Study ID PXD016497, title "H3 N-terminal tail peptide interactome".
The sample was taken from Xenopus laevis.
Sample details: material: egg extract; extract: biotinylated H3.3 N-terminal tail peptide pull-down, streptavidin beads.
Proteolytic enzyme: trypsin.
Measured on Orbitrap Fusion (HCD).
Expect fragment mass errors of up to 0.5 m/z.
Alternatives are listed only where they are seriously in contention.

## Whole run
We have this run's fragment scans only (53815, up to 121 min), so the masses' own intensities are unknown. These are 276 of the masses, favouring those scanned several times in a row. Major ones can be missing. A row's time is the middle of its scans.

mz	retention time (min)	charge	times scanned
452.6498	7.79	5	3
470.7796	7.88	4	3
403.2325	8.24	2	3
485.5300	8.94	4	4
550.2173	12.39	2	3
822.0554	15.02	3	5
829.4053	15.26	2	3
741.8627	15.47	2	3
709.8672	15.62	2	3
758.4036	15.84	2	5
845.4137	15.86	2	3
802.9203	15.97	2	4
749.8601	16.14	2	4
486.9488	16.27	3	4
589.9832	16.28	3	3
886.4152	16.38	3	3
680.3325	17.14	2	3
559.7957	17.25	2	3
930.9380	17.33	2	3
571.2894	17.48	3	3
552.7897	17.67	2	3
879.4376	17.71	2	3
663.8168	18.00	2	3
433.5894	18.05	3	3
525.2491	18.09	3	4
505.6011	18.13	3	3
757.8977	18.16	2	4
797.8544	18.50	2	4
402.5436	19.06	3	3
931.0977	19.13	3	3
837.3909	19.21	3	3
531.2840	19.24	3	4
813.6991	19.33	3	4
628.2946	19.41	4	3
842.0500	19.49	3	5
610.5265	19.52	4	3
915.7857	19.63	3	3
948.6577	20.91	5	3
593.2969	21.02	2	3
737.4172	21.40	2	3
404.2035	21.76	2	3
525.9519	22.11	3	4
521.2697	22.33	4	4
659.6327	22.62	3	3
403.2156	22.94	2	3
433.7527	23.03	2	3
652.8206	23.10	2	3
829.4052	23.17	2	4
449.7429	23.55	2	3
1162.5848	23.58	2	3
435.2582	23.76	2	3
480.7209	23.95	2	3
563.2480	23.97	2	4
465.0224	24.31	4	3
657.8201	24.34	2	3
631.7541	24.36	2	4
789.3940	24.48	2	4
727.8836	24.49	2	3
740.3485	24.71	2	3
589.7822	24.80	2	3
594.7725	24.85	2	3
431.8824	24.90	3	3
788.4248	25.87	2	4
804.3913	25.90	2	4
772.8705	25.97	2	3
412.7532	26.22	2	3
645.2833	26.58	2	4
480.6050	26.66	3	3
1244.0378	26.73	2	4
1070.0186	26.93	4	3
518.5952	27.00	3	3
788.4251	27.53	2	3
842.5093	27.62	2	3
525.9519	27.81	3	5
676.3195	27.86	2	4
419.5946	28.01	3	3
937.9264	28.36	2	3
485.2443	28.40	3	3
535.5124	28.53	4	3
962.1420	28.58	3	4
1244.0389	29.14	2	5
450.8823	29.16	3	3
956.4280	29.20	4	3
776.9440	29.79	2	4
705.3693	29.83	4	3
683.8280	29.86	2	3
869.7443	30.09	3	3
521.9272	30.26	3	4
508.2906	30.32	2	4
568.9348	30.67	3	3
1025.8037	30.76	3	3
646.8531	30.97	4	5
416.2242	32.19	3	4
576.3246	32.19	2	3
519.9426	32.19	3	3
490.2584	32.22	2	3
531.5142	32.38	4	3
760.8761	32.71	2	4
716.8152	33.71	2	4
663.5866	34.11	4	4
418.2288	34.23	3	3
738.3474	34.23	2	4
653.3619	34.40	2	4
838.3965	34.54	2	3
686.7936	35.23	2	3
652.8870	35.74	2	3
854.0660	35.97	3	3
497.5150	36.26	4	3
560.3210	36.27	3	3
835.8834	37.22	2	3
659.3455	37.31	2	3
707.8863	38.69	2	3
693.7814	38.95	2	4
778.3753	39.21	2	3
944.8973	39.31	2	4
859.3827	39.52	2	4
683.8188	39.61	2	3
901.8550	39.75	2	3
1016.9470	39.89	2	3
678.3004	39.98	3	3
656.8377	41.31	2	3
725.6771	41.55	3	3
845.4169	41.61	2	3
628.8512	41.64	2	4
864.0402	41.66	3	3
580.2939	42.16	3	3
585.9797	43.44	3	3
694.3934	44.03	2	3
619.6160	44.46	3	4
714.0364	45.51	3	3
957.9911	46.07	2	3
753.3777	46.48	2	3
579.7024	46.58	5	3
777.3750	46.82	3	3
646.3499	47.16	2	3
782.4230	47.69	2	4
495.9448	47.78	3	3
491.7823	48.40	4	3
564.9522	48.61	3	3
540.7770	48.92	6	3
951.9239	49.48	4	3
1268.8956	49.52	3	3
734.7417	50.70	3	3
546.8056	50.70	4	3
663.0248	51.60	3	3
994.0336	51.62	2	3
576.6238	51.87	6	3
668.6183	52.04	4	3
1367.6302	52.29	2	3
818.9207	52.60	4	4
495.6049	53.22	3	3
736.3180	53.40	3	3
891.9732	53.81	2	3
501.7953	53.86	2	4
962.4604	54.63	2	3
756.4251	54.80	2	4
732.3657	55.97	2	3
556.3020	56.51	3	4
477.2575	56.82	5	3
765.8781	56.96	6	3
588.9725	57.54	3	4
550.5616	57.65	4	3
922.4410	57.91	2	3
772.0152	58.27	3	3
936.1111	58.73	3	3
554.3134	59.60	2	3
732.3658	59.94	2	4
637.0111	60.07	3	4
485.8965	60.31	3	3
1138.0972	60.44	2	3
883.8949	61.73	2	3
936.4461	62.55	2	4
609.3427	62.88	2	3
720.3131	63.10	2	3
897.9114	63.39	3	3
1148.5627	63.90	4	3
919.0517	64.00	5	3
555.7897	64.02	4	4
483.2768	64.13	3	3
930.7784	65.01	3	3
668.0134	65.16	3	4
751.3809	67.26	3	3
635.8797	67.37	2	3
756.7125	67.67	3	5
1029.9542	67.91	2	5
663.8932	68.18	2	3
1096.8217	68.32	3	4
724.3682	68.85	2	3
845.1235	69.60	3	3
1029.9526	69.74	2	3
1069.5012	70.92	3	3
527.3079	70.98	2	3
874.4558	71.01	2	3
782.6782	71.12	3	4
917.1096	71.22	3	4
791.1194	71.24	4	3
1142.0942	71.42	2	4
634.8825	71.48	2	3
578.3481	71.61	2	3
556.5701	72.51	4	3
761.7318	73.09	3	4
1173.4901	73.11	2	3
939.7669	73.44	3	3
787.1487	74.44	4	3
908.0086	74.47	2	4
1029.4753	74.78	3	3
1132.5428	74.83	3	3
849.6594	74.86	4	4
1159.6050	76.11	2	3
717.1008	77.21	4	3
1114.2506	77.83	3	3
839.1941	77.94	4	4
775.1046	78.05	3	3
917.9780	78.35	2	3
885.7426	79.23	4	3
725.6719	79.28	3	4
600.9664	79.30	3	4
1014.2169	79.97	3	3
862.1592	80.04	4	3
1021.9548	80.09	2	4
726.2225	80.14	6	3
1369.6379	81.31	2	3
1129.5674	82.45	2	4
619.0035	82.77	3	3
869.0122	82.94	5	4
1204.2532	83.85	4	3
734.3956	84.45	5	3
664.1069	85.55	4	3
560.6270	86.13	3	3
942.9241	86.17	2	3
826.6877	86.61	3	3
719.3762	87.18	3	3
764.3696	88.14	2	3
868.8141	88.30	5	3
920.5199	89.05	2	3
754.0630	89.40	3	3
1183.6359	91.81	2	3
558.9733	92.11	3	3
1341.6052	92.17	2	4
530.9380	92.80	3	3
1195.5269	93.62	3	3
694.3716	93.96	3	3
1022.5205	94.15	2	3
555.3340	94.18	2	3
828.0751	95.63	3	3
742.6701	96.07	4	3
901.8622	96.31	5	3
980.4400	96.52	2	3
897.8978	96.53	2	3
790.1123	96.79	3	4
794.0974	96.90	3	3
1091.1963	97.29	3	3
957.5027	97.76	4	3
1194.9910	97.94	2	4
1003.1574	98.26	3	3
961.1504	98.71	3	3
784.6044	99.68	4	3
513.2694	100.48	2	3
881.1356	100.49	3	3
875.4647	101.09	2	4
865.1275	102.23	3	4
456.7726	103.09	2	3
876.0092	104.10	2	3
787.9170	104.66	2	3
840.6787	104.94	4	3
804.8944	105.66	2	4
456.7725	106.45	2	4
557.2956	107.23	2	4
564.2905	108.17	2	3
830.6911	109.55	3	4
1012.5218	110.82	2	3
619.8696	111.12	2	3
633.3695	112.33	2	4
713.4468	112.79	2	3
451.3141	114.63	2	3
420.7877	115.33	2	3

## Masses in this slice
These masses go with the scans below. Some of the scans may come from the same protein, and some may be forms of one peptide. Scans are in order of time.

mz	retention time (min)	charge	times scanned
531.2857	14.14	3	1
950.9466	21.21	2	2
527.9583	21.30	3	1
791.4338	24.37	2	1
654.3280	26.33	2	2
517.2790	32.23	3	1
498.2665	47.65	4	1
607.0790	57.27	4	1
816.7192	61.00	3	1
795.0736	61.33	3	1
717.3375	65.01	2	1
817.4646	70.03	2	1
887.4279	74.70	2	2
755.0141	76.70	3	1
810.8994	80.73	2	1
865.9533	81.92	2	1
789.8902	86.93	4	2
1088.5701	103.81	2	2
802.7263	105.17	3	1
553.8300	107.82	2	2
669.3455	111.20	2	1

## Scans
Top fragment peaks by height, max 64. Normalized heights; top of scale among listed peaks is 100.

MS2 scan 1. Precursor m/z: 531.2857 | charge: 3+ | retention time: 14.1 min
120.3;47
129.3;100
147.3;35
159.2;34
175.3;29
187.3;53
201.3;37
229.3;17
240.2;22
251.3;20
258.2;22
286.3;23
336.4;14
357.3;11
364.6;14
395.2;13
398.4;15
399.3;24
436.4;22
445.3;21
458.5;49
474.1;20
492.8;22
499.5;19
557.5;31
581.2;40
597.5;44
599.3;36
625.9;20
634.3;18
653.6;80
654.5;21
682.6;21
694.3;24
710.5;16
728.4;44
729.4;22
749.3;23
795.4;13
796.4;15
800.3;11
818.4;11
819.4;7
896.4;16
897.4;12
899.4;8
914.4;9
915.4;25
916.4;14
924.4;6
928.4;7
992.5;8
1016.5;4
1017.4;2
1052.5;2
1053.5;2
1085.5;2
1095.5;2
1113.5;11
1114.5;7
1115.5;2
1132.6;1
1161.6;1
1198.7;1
Fragment matches: 147.3 is y1 | 201.3 is a2 | 229.3 is b2 | 240.2 is b4++ | 286.3 is y2-NH3 | 458.5 is y7++ | 557.5 is y9++ | 581.2 is b10++ | 625.9 is y10++ | 682.6 is y11++ | 818.4 is y6 | 819.4 is y6 13C | 915.4 is y7 | 916.4 is y7 13C | 1016.5 is y8 | 1017.4 is y8 13C | 1095.5 is y9-H2O | 1113.5 is y9 | 1114.5 is y9 13C | 1161.6 is b10
Suggested sequence: DLLHPTPEEEKRK (high, 95%)
Source protein: Small ribosomal subunit protein eS27 (rps27, P47904)

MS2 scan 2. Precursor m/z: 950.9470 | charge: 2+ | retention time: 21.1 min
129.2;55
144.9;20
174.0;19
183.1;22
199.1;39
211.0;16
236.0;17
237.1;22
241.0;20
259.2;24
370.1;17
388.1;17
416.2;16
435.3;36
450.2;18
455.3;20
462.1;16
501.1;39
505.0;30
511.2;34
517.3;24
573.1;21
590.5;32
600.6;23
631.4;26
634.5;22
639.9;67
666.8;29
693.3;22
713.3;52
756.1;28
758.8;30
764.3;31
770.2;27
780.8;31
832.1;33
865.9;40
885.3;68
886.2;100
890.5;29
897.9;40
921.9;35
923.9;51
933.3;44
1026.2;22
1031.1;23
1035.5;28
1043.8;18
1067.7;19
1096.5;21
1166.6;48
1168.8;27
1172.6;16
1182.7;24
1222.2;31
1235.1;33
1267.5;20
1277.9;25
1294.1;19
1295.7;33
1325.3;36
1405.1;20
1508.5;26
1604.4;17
Fragment matches: 199.1 is b2 | 435.3 is b4 | 1035.5 is b9 | 1166.6 is b10 | 1295.7 is b11
Suggested sequence: VVVHKETELMEEEEEA (low, 60%) / something unlisted (low, 40%)
Source protein: Band 4.1-like protein 2 isoform X1 (epb41l2.L, A0A8J1KNI1), if the peptide is right

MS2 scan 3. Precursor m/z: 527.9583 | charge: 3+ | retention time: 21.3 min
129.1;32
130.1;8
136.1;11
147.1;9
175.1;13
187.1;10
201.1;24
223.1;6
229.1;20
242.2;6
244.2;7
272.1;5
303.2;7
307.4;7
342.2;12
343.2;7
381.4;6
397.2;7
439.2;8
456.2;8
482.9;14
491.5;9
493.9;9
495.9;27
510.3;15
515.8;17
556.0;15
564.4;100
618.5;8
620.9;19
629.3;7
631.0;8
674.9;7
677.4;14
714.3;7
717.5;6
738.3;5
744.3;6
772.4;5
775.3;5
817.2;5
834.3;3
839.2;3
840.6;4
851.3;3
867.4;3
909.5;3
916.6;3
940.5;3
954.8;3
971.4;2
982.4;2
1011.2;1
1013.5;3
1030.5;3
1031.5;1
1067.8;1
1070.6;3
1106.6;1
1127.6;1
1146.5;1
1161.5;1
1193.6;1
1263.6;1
Fragment matches: 175.1 is y1 | 201.1 is a2 | 229.1 is b2 | 342.2 is b3 | 515.8 is y8++ | 564.4 is y9++ | 620.9 is y10++ | 677.4 is y11++ | 717.5 is y5 | 1013.5 is y8-NH3 | 1030.5 is y8 | 1031.5 is y8 13C | 1127.6 is y9
Suggested sequence: DLLLPPSEEEKRR (very high, 99%)
Source protein: a variant or close relative of Small ribosomal subunit protein eS27 (rps27, P47904)

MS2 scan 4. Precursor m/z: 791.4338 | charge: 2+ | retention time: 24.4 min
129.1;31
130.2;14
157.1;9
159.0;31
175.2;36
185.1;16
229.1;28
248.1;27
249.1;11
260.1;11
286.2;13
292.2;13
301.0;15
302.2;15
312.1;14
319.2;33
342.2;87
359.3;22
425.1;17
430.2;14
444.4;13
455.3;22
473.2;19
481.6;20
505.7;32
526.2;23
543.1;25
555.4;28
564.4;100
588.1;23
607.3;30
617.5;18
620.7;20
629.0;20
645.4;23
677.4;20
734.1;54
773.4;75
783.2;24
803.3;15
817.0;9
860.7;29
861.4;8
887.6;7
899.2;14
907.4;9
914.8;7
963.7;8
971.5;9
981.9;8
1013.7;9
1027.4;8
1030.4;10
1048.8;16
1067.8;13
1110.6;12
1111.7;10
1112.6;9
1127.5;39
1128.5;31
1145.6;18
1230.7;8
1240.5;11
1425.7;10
Same neutral mass as scan 3, in a different charge state, but 3 min later. The peaks in common include that scan's b2, b3, y1, y8, y9, y9++ and y11++.
Fragment matches: 157.1 is y1-H2O | 175.2 is y1 | 229.1 is b2 | 342.2 is b3 | 455.3 is b4 | 555.4 is y9-H2O++ | 564.4 is y9++ | 677.4 is y11++ | 734.1 is y12++ | 1030.4 is y8 | 1127.5 is y9 | 1128.5 is y9 13C | 1240.5 is y10
Suggested sequence: DLLLPPSEEEKRR (very high, 99%)
Source protein: a variant or close relative of Small ribosomal subunit protein eS27 (rps27, P47904)

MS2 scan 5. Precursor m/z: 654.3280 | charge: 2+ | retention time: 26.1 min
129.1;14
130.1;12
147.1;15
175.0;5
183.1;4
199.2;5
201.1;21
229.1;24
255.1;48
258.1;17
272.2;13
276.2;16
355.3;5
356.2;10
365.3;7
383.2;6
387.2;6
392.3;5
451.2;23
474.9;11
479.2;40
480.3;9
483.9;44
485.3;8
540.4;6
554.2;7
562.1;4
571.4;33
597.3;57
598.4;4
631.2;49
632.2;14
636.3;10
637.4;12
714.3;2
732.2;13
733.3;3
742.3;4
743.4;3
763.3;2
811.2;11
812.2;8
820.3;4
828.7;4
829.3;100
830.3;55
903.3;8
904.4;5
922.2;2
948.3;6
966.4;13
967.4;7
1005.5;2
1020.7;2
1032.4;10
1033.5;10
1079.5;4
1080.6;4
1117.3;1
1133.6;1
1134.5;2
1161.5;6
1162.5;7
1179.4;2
Against scan 1, the neutral mass is about 284.19 Da lighter. The peaks in common include scan 1's b2, b10 and y1. Moved by the same mass, divided by the ion's charge: that scan's y7 to 631.2 (y5 here), y8 to 732.2 (y6 here), y9 to 829.3 (y7 here), y10++ to 483.9 (y8++ here), y11++ to 540.4 (y9++ here).
Fragment matches: 129.1 is y1-H2O | 147.1 is y1 | 201.1 is a2 | 229.1 is b2 | 258.1 is y2-H2O | 276.2 is y2 | 387.2 is y3-H2O | 451.2 is a4 | 474.9 is y8-H2O++ | 479.2 is b4 | 480.3 is b4 13C | 483.9 is y8++ | 540.4 is y9++ | 597.3 is y10++ | 631.2 is y5 | 632.2 is y5 13C | 714.3 is y6-H2O | 732.2 is y6 | 733.3 is y6 13C | 811.2 is y7-H2O | 829.3 is y7 | 830.3 is y7 13C | 903.3 is b8 | 904.4 is b8 13C | 948.3 is y8-H2O | 966.4 is y8 | 967.4 is y8 13C | 1032.4 is b9 | 1079.5 is y9 | 1161.5 is b10
Suggested sequence: DLLHPTPEEEK (very high, 99%)
Source protein: Small ribosomal subunit protein eS27 (rps27, P47904)

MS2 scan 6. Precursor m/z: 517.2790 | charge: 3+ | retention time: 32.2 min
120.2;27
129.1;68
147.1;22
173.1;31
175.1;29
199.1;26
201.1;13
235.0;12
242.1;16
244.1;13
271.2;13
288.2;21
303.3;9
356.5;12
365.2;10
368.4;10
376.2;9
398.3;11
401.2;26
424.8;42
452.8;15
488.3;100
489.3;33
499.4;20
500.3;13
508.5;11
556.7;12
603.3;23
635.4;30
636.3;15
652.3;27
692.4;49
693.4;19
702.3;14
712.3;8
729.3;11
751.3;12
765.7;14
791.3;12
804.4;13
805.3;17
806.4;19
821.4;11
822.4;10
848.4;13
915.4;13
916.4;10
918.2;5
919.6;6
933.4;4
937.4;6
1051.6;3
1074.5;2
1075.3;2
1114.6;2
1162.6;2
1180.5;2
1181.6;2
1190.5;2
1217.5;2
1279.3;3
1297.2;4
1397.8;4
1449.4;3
Fragment matches: 120.2 is F immonium | 175.1 is y1 | 201.1 is y3++ | 242.1 is b2 | 244.1 is b6+++ | 271.2 is y2-NH3 | 288.2 is y2 | 365.2 is b6++ | 401.2 is y3 | 488.3 is y4 | 489.3 is y4 13C | 499.4 is b4 | 635.4 is y5 | 636.3 is y5 13C | 692.4 is y6 | 693.4 is y6 13C | 702.3 is y12-H2O++ | 712.3 is b6-NH3 | 729.3 is b6 | 804.4 is y7-NH3 | 821.4 is y7 | 915.4 is b8 | 919.6 is y8-NH3 | 1051.6 is y9 | 1162.6 is y10-H2O | 1180.5 is y10
Suggested sequence: KLKEDDEGFSLLR (very high, 99%)
Source protein: X-ray repair cross-complementing protein 5 (xrcc5.L, Q6DDS9)

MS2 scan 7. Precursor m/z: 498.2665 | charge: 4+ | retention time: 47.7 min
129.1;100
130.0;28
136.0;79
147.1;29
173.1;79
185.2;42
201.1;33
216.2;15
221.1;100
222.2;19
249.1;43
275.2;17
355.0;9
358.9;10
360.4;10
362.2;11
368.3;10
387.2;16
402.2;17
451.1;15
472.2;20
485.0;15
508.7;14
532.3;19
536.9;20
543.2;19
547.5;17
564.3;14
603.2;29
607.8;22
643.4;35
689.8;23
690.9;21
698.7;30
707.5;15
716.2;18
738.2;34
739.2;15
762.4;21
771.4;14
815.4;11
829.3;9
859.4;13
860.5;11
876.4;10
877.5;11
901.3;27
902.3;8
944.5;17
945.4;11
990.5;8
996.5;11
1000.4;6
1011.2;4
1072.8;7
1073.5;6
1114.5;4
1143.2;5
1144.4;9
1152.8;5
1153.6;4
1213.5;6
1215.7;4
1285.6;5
Fragment matches: 129.1 is y1-H2O | 147.1 is y1 | 221.1 is a2 | 249.1 is b2 | 275.2 is y2 | 362.2 is b3 | 387.2 is y3-NH3 | 472.2 is y12+++ | 607.8 is y10++ | 643.4 is y11++ | 707.5 is y12++ | 762.4 is y13-H2O++ | 771.4 is y13++ | 815.4 is y14++ | 859.4 is y7 | 996.5 is y8 | 1114.5 is b10-NH3 | 1285.6 is y11
Suggested sequence: TFISQQAAFHIDLNEKK (very high, 99%)
Source protein: Leucine--tRNA ligase, cytoplasmic (lars1.L, Q6AX83)

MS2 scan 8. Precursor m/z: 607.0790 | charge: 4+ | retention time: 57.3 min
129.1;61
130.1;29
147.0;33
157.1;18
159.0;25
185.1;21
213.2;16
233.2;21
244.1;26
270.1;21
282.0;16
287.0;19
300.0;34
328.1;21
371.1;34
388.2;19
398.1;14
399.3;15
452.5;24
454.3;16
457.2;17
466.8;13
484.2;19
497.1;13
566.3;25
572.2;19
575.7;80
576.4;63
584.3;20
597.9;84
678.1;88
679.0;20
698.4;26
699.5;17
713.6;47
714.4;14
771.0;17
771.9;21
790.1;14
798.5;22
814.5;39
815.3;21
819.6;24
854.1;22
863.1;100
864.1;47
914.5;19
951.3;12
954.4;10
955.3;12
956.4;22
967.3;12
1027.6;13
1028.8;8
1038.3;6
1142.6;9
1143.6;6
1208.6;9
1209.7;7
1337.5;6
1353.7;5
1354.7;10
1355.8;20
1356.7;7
Fragment matches: 129.1 is y1-H2O | 147.0 is y1 | 159.0 is b2 | 388.2 is y3 | 452.5 is y12+++ | 497.1 is b6-H2O | 575.7 is y16+++ or b13-H2O++ | 584.3 is b7-H2O | 678.1 is y12++ | 713.6 is y13++ | 771.0 is y14++ | 798.5 is b9 | 814.5 is y15++ | 854.1 is y16-H2O++ | 863.1 is y16++ | 914.5 is y8 | 956.4 is y18++ | 1027.6 is y9 | 1028.8 is y9 13C | 1142.6 is y10 | 1143.6 is y10 13C | 1337.5 is y12-NH3 | 1354.7 is y12
Suggested sequence: GTGVVTSVPSDAPDDIAALRDLKK (very high, 99%)
Source protein: Leucine--tRNA ligase, cytoplasmic (lars1.L, Q6AX83)

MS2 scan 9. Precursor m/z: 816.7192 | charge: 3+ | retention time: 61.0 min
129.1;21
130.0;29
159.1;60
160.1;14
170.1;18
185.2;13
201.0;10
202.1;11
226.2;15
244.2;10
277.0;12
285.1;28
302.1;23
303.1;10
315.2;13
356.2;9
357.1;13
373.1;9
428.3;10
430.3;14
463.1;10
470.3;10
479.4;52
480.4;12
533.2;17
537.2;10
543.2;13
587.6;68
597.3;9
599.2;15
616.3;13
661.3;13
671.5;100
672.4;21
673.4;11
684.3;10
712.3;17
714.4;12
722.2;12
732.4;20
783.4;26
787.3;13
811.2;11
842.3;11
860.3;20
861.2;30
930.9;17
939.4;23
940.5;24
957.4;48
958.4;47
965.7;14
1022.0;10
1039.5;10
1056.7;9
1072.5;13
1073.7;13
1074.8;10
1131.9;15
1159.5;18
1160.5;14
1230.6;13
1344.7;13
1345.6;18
Fragment matches: 129.1 is y1-H2O | 130.0 is y1-NH3 | 159.1 is W immonium | 302.1 is b2 | 373.1 is b3 | 479.4 is y9++ | 533.2 is y5 | 599.2 is b5-NH3 | 616.3 is y12++ or b5 | 661.3 is y6 | 712.3 is b6-NH3 | 714.4 is y7-H2O | 722.2 is y14++ | 732.4 is y7 | 787.3 is y15++ | 860.3 is y16++ or y8 | 939.4 is y9-H2O | 940.5 is y9-NH3 | 957.4 is y9 | 1072.5 is y10 | 1159.5 is y11 | 1160.5 is y11 13C | 1230.6 is y12 | 1344.7 is y13
Suggested sequence: WDAENLFEVNASDPQAQNSKGK (very high, 99%)
Source protein: Leucine--tRNA ligase, cytoplasmic (lars1.L, Q6AX83)

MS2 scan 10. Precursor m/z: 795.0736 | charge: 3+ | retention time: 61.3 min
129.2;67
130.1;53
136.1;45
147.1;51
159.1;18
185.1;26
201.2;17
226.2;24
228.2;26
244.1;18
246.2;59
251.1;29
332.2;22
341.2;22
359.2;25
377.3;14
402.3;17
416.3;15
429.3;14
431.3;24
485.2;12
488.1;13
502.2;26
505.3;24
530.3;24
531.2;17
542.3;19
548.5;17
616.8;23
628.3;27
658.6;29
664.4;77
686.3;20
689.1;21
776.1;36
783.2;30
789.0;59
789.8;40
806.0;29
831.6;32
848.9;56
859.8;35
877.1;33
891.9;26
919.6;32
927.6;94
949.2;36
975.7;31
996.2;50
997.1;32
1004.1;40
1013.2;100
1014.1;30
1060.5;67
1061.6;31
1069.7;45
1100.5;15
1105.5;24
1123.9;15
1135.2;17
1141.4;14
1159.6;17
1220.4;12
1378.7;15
Fragment matches: 129.2 is y1-H2O | 147.1 is y1 | 228.2 is y2-H2O or b3-H2O | 244.1 is y5++ | 246.2 is y2 or b3 | 341.2 is y3-H2O | 359.2 is y3 | 416.3 is y4 | 502.2 is a5 | 530.3 is b5 | 664.4 is y18+++ | 689.1 is y13++ | 789.0 is p-H2O+++ | 848.9 is b15++ | 877.1 is y16++ | 927.6 is y17++ | 949.2 is b17++ | 975.7 is b18-H2O++ | 996.2 is y18++ | 1004.1 is b19-H2O++ | 1013.2 is b19++ | 1069.7 is y19++ or b20++
Suggested sequence: SGTFHTFNDRVFASEISAGIVK (very high, 99%)
Source protein: Leucine--tRNA ligase, cytoplasmic (lars1.L, Q6AX83)

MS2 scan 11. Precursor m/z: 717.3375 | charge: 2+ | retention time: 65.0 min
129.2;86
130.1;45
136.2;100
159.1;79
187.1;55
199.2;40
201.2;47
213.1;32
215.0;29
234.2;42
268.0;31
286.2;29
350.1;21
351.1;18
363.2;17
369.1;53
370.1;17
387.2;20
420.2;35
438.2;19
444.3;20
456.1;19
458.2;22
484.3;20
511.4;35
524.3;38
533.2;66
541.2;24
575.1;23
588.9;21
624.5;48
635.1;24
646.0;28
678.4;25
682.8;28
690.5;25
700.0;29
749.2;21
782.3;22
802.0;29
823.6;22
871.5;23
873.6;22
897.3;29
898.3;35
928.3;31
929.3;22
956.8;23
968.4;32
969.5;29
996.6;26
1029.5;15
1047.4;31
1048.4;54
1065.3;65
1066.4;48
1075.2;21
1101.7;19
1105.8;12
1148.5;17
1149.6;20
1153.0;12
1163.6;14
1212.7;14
Fragment matches: none
Suggested sequence: no confident match

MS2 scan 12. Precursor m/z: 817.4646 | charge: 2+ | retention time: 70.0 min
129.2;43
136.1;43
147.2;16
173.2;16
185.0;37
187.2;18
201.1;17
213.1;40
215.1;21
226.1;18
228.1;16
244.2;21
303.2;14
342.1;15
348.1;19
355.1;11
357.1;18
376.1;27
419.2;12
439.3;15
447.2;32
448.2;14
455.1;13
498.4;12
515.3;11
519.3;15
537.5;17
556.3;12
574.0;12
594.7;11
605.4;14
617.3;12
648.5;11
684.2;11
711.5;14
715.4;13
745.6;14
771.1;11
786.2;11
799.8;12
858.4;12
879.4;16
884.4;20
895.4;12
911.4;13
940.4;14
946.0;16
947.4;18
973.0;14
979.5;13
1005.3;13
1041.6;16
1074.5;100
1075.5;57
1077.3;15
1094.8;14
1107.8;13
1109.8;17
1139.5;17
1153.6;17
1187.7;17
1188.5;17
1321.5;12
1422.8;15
Fragment matches: 129.2 is y1-H2O | 136.1 is Y immonium | 147.2 is y1 | 185.0 is a2 | 213.1 is b2 | 348.1 is a3 | 376.1 is b3 | 419.2 is a4 | 447.2 is b4 | 519.3 is y4 | 711.5 is y12++ | 715.4 is y6-H2O | 1074.5 is y9 | 1075.5 is y9 13C | 1187.7 is y10
Suggested sequence: VIYALPMLTIKEDK (high, 90%)
Source protein: Leucine--tRNA ligase, cytoplasmic (lars1.L, Q6AX83)

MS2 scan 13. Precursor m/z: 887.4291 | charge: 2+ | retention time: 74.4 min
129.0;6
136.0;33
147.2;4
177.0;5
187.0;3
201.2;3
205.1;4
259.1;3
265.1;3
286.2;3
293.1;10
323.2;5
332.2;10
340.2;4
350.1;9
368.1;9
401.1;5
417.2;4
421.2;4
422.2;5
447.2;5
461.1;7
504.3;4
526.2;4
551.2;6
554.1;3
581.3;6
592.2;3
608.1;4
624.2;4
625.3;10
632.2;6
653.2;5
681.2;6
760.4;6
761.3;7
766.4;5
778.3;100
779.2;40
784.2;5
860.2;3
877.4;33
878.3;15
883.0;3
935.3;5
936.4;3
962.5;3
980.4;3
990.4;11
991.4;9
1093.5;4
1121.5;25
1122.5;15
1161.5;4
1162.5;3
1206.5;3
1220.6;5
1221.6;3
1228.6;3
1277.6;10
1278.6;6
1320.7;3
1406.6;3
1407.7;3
Fragment matches: 129.0 is y1-H2O | 136.0 is Y immonium | 147.2 is y1 | 177.0 is a2 | 187.0 is b2-H2O | 205.1 is b2 | 332.2 is y3 | 340.2 is a3 | 350.1 is b3-H2O | 368.1 is b3 | 461.1 is y4 | 526.2 is a5 | 554.1 is b5 | 624.2 is y5 | 625.3 is a6 | 653.2 is b6 | 681.2 is y6 | 760.4 is y7-H2O | 761.3 is y7-NH3 | 766.4 is b7-H2O | 778.3 is y7 | 779.2 is y7 13C | 784.2 is b7 | 877.4 is y8 | 990.4 is y9 | 1093.5 is b10 | 1121.5 is y10 | 1122.5 is y10 13C | 1220.6 is y11 | 1221.6 is y11 13C | 1277.6 is y12 | 1278.6 is y12 13C | 1406.6 is y13 | 1407.7 is y13 13C
Suggested sequence: GFYEGVMIVPGYEGQK (very high, 99%)
Source protein: Leucine--tRNA ligase, cytoplasmic (lars1.L, Q6AX83)

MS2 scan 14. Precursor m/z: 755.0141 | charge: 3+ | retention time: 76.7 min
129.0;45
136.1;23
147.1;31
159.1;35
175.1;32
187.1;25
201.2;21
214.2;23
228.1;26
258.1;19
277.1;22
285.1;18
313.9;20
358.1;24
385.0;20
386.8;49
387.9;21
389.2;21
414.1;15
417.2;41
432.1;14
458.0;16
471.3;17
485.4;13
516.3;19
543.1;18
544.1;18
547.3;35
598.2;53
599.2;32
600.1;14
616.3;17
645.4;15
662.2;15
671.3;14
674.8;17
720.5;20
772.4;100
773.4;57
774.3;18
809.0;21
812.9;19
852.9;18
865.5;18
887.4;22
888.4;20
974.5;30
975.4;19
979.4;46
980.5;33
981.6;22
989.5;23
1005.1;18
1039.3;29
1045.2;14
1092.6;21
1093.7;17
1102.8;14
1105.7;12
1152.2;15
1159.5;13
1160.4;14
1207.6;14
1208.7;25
Against scan 9, this peptide measures about 185.12 Da lighter. Shifted by that mass, divided by the ion's charge: scan 9's y7 to 547.3 (y5 here), y9 to 772.4 (y7 here), y9++ to 386.8 (y7++ here), y10 to 887.4 (y8 here), y11 to 974.5 (y9 here).
Fragment matches: 129.0 is y1-H2O | 147.1 is y1 | 159.1 is W immonium | 175.1 is y3++ | 386.8 is y7++ | 547.3 is y5 | 598.2 is b5-H2O | 616.3 is b5 | 645.4 is b11++ | 772.4 is y7 | 773.4 is y7 13C | 887.4 is y8 | 974.5 is y9 | 975.4 is y9 13C | 1159.5 is y11
Suggested sequence: WDAENLFEVNASDPQAQNSK (very high, 99%)
Source protein: Leucine--tRNA ligase, cytoplasmic (lars1.L, Q6AX83)

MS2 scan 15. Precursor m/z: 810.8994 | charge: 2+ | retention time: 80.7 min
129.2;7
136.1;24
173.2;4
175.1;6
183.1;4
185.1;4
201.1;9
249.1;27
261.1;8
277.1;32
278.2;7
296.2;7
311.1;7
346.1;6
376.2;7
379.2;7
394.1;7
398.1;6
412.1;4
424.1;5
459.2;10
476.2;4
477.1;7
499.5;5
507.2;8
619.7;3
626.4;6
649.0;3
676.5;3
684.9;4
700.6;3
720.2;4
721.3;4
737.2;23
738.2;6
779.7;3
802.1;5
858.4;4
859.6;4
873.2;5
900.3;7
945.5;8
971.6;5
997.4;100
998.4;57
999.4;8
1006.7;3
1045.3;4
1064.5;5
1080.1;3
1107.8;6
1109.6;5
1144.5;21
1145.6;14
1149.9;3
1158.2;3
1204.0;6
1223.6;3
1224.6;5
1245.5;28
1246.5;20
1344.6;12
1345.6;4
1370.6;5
Fragment matches: 175.1 is y1 | 249.1 is a2 | 277.1 is b2 | 346.1 is y3 | 376.2 is b3 | 459.2 is b4-H2O | 720.2 is y6-NH3 | 721.3 is b6 | 737.2 is y6 | 738.2 is y6 13C | 900.3 is y7 | 997.4 is y8 | 998.4 is y8 13C | 1144.5 is y9 or b9 | 1245.5 is y10 | 1246.5 is y10 13C | 1344.6 is y11 | 1345.6 is y11 13C
Suggested sequence: YLVTFPYPYMNGR (very high, 99%)
Source protein: Leucine--tRNA ligase, cytoplasmic (lars1.L, Q6AX83)

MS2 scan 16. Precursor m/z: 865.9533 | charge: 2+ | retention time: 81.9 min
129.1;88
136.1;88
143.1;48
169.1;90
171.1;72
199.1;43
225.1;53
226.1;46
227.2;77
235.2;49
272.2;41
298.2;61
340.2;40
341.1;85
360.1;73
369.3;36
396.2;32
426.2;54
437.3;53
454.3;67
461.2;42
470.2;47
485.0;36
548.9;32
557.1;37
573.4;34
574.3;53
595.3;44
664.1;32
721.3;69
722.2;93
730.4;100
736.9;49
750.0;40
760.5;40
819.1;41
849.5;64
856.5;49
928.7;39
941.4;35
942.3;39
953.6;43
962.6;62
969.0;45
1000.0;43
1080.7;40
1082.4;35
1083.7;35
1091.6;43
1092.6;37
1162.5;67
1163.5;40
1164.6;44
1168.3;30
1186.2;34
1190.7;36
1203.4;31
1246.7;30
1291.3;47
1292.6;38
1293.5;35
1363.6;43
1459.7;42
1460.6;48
Fragment matches: 129.1 is y1-H2O | 143.1 is a2 | 171.1 is b2 | 272.2 is b3 | 369.3 is b4 | 461.2 is y4 | 574.3 is y5 | 721.3 is y6 | 730.4 is y13++ | 849.5 is y7 | 962.6 is y8 | 1091.6 is y9 | 1092.6 is y9 13C | 1162.5 is y10 | 1163.5 is y10 13C | 1459.7 is y13
Suggested sequence: GLTPAEAELQFLENAK (very high, 99%)
Source protein: Band 4.1-like protein 2 isoform X1 (epb41l2.L, A0A8J1KNI1)

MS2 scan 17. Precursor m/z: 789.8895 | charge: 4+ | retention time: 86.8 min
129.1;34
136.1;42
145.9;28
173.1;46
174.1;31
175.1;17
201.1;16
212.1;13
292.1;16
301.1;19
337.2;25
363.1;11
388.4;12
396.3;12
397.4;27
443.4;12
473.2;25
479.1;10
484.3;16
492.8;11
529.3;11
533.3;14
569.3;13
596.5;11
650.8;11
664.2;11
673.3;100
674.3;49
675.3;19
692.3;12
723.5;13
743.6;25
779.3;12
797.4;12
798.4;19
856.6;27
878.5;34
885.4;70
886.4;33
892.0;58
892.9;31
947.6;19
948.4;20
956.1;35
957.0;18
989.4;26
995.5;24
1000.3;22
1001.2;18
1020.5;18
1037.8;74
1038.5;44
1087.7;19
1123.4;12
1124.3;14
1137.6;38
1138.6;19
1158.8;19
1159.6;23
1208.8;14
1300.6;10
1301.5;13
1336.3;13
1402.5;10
Fragment matches: 136.1 is Y immonium | 145.9 is a1 | 337.2 is y6++ | 443.4 is y8++ | 492.8 is b9++ | 569.3 is y10++ | 650.8 is y11++ | 673.3 is y6 | 674.3 is y6 13C | 692.3 is y18+++ | 723.5 is b13++ | 856.6 is y15++ | 885.4 is y8 | 886.4 is y8 13C | 892.0 is y16++ | 956.1 is y17++ | 1000.3 is y9 | 1037.8 is y18++ | 1137.6 is y20++ or y10 | 1300.6 is y11
Suggested sequence: [+42.0106]-MEGKPGLQTVYQAVQALYHDPDPSGKER (high, 90%)
Source protein: Transportin-3 (XELAEV_18020868mg, A0A974D8I7)

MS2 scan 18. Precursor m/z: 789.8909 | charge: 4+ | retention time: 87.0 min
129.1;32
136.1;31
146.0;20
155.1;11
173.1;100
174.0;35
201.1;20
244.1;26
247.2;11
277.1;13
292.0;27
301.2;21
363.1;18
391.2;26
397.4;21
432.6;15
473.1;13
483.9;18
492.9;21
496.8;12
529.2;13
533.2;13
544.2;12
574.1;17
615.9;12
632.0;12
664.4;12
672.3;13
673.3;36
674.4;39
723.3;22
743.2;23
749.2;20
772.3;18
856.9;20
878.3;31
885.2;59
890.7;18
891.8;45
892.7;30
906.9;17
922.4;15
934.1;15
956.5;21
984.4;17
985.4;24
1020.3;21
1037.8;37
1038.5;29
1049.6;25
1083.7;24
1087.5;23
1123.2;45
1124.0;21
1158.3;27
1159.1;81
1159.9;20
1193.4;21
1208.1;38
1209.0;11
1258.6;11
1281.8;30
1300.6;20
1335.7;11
Same precursor as scan 17 and at about the same time. Shared peaks include that scan's b9++, b13++, y6, y8, y11, y15++, y16++ and y18++.
Fragment matches: 136.1 is Y immonium | 146.0 is a1 | 492.9 is b9++ | 673.3 is y6 | 723.3 is b13++ | 856.9 is y15++ | 885.2 is y8 | 890.7 is y24+++ | 891.8 is y16++ | 984.4 is b9 | 1037.8 is y18++ | 1087.5 is y19++ | 1258.6 is y22++ | 1300.6 is y11
Suggested sequence: [+42.0106]-MEGKPGLQTVYQAVQALYHDPDPSGKER (high, 90%)
Source protein: Transportin-3 (XELAEV_18020868mg, A0A974D8I7)

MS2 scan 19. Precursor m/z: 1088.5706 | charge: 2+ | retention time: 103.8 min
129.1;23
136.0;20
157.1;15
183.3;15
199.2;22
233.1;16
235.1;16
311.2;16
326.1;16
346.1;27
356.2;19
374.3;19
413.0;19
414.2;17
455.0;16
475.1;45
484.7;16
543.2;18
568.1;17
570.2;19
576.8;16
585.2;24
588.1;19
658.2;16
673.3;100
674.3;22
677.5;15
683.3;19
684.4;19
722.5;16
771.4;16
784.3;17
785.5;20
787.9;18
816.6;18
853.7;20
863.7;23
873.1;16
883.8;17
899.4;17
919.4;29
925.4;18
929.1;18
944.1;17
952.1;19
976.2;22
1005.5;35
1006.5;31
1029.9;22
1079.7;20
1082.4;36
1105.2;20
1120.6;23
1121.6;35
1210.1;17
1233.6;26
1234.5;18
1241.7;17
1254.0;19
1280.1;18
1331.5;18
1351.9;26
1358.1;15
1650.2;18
Fragment matches: 233.1 is b2 | 346.1 is b3 | 356.2 is y3-H2O | 374.3 is y3 | 475.1 is b4 or y4 | 570.2 is b5-H2O | 588.1 is b5 | 673.3 is y6 | 674.3 is y6 13C | 683.3 is b6-H2O | 784.3 is y7-NH3 | 925.4 is b8-H2O | 1005.5 is y9 | 1079.7 is p-H2O++ | 1120.6 is y10 | 1233.6 is y11 | 1234.5 is y11 13C
Suggested sequence: TMLELLNQLDGFQPTTQVK (very high, 99%)
Source protein: 26S proteasome regulatory subunit 6A-B (psmc3-b, O42586)

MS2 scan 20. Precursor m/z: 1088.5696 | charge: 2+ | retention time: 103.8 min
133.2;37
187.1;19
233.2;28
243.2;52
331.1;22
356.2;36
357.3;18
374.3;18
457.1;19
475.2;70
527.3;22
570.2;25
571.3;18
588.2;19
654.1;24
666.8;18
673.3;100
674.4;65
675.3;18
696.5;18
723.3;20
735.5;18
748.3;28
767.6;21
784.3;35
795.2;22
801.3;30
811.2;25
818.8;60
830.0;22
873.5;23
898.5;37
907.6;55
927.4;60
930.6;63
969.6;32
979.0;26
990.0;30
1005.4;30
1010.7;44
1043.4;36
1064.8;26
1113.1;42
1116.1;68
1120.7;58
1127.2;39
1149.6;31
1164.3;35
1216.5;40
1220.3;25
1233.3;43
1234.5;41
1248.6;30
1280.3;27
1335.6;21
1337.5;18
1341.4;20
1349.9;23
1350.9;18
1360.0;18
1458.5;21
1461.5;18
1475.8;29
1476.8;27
Same precursor as scan 19 and at about the same time. Shared peaks include that scan's b2, b5, y3, y6, y9, y10 and y11.
Fragment matches: 233.2 is b2 | 356.2 is y3-H2O | 374.3 is y3 | 457.1 is b4-H2O or y4-H2O | 475.2 is y4 or b4 | 570.2 is b5-H2O | 588.2 is b5 | 673.3 is y6 | 795.2 is y14++ | 801.3 is y7 | 1005.4 is y9 | 1120.7 is y10 | 1233.3 is y11 | 1475.8 is y13 | 1476.8 is y13 13C
Suggested sequence: TMLELLNQLDGFQPTTQVK (very high, 99%)
Source protein: 26S proteasome regulatory subunit 6A-B (psmc3-b, O42586)

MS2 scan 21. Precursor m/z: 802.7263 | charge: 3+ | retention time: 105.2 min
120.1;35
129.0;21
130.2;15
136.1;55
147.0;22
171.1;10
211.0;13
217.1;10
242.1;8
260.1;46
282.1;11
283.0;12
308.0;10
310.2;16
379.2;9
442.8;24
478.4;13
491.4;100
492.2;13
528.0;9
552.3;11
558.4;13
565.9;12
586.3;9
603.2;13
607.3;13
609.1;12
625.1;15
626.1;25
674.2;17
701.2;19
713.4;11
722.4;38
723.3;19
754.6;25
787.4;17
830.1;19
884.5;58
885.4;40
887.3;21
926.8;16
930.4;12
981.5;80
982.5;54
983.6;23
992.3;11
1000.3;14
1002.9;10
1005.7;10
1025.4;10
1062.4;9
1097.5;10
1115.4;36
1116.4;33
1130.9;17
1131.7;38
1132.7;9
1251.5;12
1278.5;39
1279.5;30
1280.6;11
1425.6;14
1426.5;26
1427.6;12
Fragment matches: 120.1 is F immonium | 129.0 is y1-H2O | 136.1 is Y immonium | 147.0 is y1 | 217.1 is b2-H2O | 242.1 is y2-H2O | 260.1 is y2 | 442.8 is y8++ | 491.4 is y9++ | 558.4 is b9++ | 586.3 is y5-NH3 | 603.2 is y5 | 674.2 is y6 | 701.2 is b6 | 713.4 is b11++ | 787.4 is y7 | 884.5 is y8 | 885.4 is y8 13C | 887.3 is b7 | 981.5 is y9 | 982.5 is y9 13C | 1000.3 is b8 | 1115.4 is b9 | 1130.9 is b19++ | 1278.5 is b10 | 1279.5 is b10 13C | 1425.6 is b11
Suggested sequence: FSEAEHWLDYFPPLAVEDLK (very high, 99%)
Source protein: Leucine--tRNA ligase, cytoplasmic (lars1.L, Q6AX83)

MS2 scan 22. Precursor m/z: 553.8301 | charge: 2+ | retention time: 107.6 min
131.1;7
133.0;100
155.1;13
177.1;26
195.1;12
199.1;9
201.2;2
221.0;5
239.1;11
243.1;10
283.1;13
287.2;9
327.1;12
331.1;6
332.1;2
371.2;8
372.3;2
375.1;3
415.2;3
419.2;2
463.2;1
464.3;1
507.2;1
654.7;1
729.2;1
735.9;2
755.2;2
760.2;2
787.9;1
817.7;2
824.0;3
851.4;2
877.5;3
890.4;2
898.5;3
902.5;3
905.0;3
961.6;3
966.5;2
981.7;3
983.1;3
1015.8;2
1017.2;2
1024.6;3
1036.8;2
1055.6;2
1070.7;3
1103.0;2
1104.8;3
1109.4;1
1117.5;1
Fragment matches: none
Suggested sequence: no reliable match

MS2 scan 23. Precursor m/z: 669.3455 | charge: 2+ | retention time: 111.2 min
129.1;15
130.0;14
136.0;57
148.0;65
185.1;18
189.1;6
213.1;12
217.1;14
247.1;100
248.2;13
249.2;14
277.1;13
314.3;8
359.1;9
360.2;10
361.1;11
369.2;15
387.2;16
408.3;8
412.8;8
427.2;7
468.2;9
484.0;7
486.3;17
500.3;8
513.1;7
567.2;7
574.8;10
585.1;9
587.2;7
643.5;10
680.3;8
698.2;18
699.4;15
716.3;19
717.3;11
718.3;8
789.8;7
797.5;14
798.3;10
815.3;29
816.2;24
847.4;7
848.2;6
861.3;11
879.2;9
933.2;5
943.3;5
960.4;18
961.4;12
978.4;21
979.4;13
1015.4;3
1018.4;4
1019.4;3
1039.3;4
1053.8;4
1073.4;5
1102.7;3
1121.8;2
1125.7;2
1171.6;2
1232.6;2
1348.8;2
Fragment matches: 136.0 is Y immonium | 148.0 is y1 | 189.1 is a2 | 217.1 is b2 | 247.1 is y2 | 359.1 is a4 | 360.2 is y3 | 369.2 is b4-H2O | 387.2 is b4 | 484.0 is b5-H2O | 698.2 is b7-H2O | 716.3 is b7 | 717.3 is b7 13C | 815.3 is b8 | 960.4 is b9-H2O | 961.4 is b9-H2O 13C | 978.4 is b9 | 979.4 is b9 13C | 1073.4 is b10-H2O
Suggested sequence: TDIGDTLVYIVE (very high, 99%)
Source protein: Leucine--tRNA ligase, cytoplasmic (lars1.L, Q6AX83)

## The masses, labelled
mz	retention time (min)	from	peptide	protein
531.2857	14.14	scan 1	DLLHPTPEEEKRK	rps27
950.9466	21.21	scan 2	VVVHKETELMEEEEEA (uncertain)	epb41l2.L, if the peptide is right
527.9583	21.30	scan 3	DLLLPPSEEEKRR	a variant or close relative of rps27
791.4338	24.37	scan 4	DLLLPPSEEEKRR	a variant or close relative of rps27
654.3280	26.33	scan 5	DLLHPTPEEEK	rps27
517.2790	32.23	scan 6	KLKEDDEGFSLLR	xrcc5.L
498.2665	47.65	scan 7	TFISQQAAFHIDLNEKK	lars1.L
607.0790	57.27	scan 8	GTGVVTSVPSDAPDDIAALRDLKK	lars1.L
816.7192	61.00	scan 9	WDAENLFEVNASDPQAQNSKGK	lars1.L
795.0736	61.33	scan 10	SGTFHTFNDRVFASEISAGIVK	lars1.L
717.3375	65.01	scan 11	unknown	-
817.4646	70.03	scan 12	VIYALPMLTIKEDK	lars1.L
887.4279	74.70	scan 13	GFYEGVMIVPGYEGQK	lars1.L
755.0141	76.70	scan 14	WDAENLFEVNASDPQAQNSK	lars1.L
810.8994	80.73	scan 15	YLVTFPYPYMNGR	lars1.L
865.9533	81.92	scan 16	GLTPAEAELQFLENAK	epb41l2.L
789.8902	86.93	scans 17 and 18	[+42.0106]-MEGKPGLQTVYQAVQALYHDPDPSGKER	Transportin-3 (A0A974D8I7)
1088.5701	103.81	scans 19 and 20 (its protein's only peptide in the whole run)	TMLELLNQLDGFQPTTQVK	psmc3-b (rests on one peptide)
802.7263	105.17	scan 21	FSEAEHWLDYFPPLAVEDLK	lars1.L
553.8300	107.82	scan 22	unknown	-
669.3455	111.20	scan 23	TDIGDTLVYIVE	lars1.L

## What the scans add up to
- Scans 1, 3, 4 and 5: 3 peptides of Small ribosomal subunit protein eS27 (rps27, P47904) or of its close relatives.
- Scans 7, 8, 9, 10, 12, 13, 14, 15, 21 and 23: 10 peptides of Leucine--tRNA ligase, cytoplasmic (lars1.L, Q6AX83). These scans cover residues 24-58, 176-195, 373-410, 473-488, 788-809, 1141-1157 and 1167-1178 of its 1178 residues.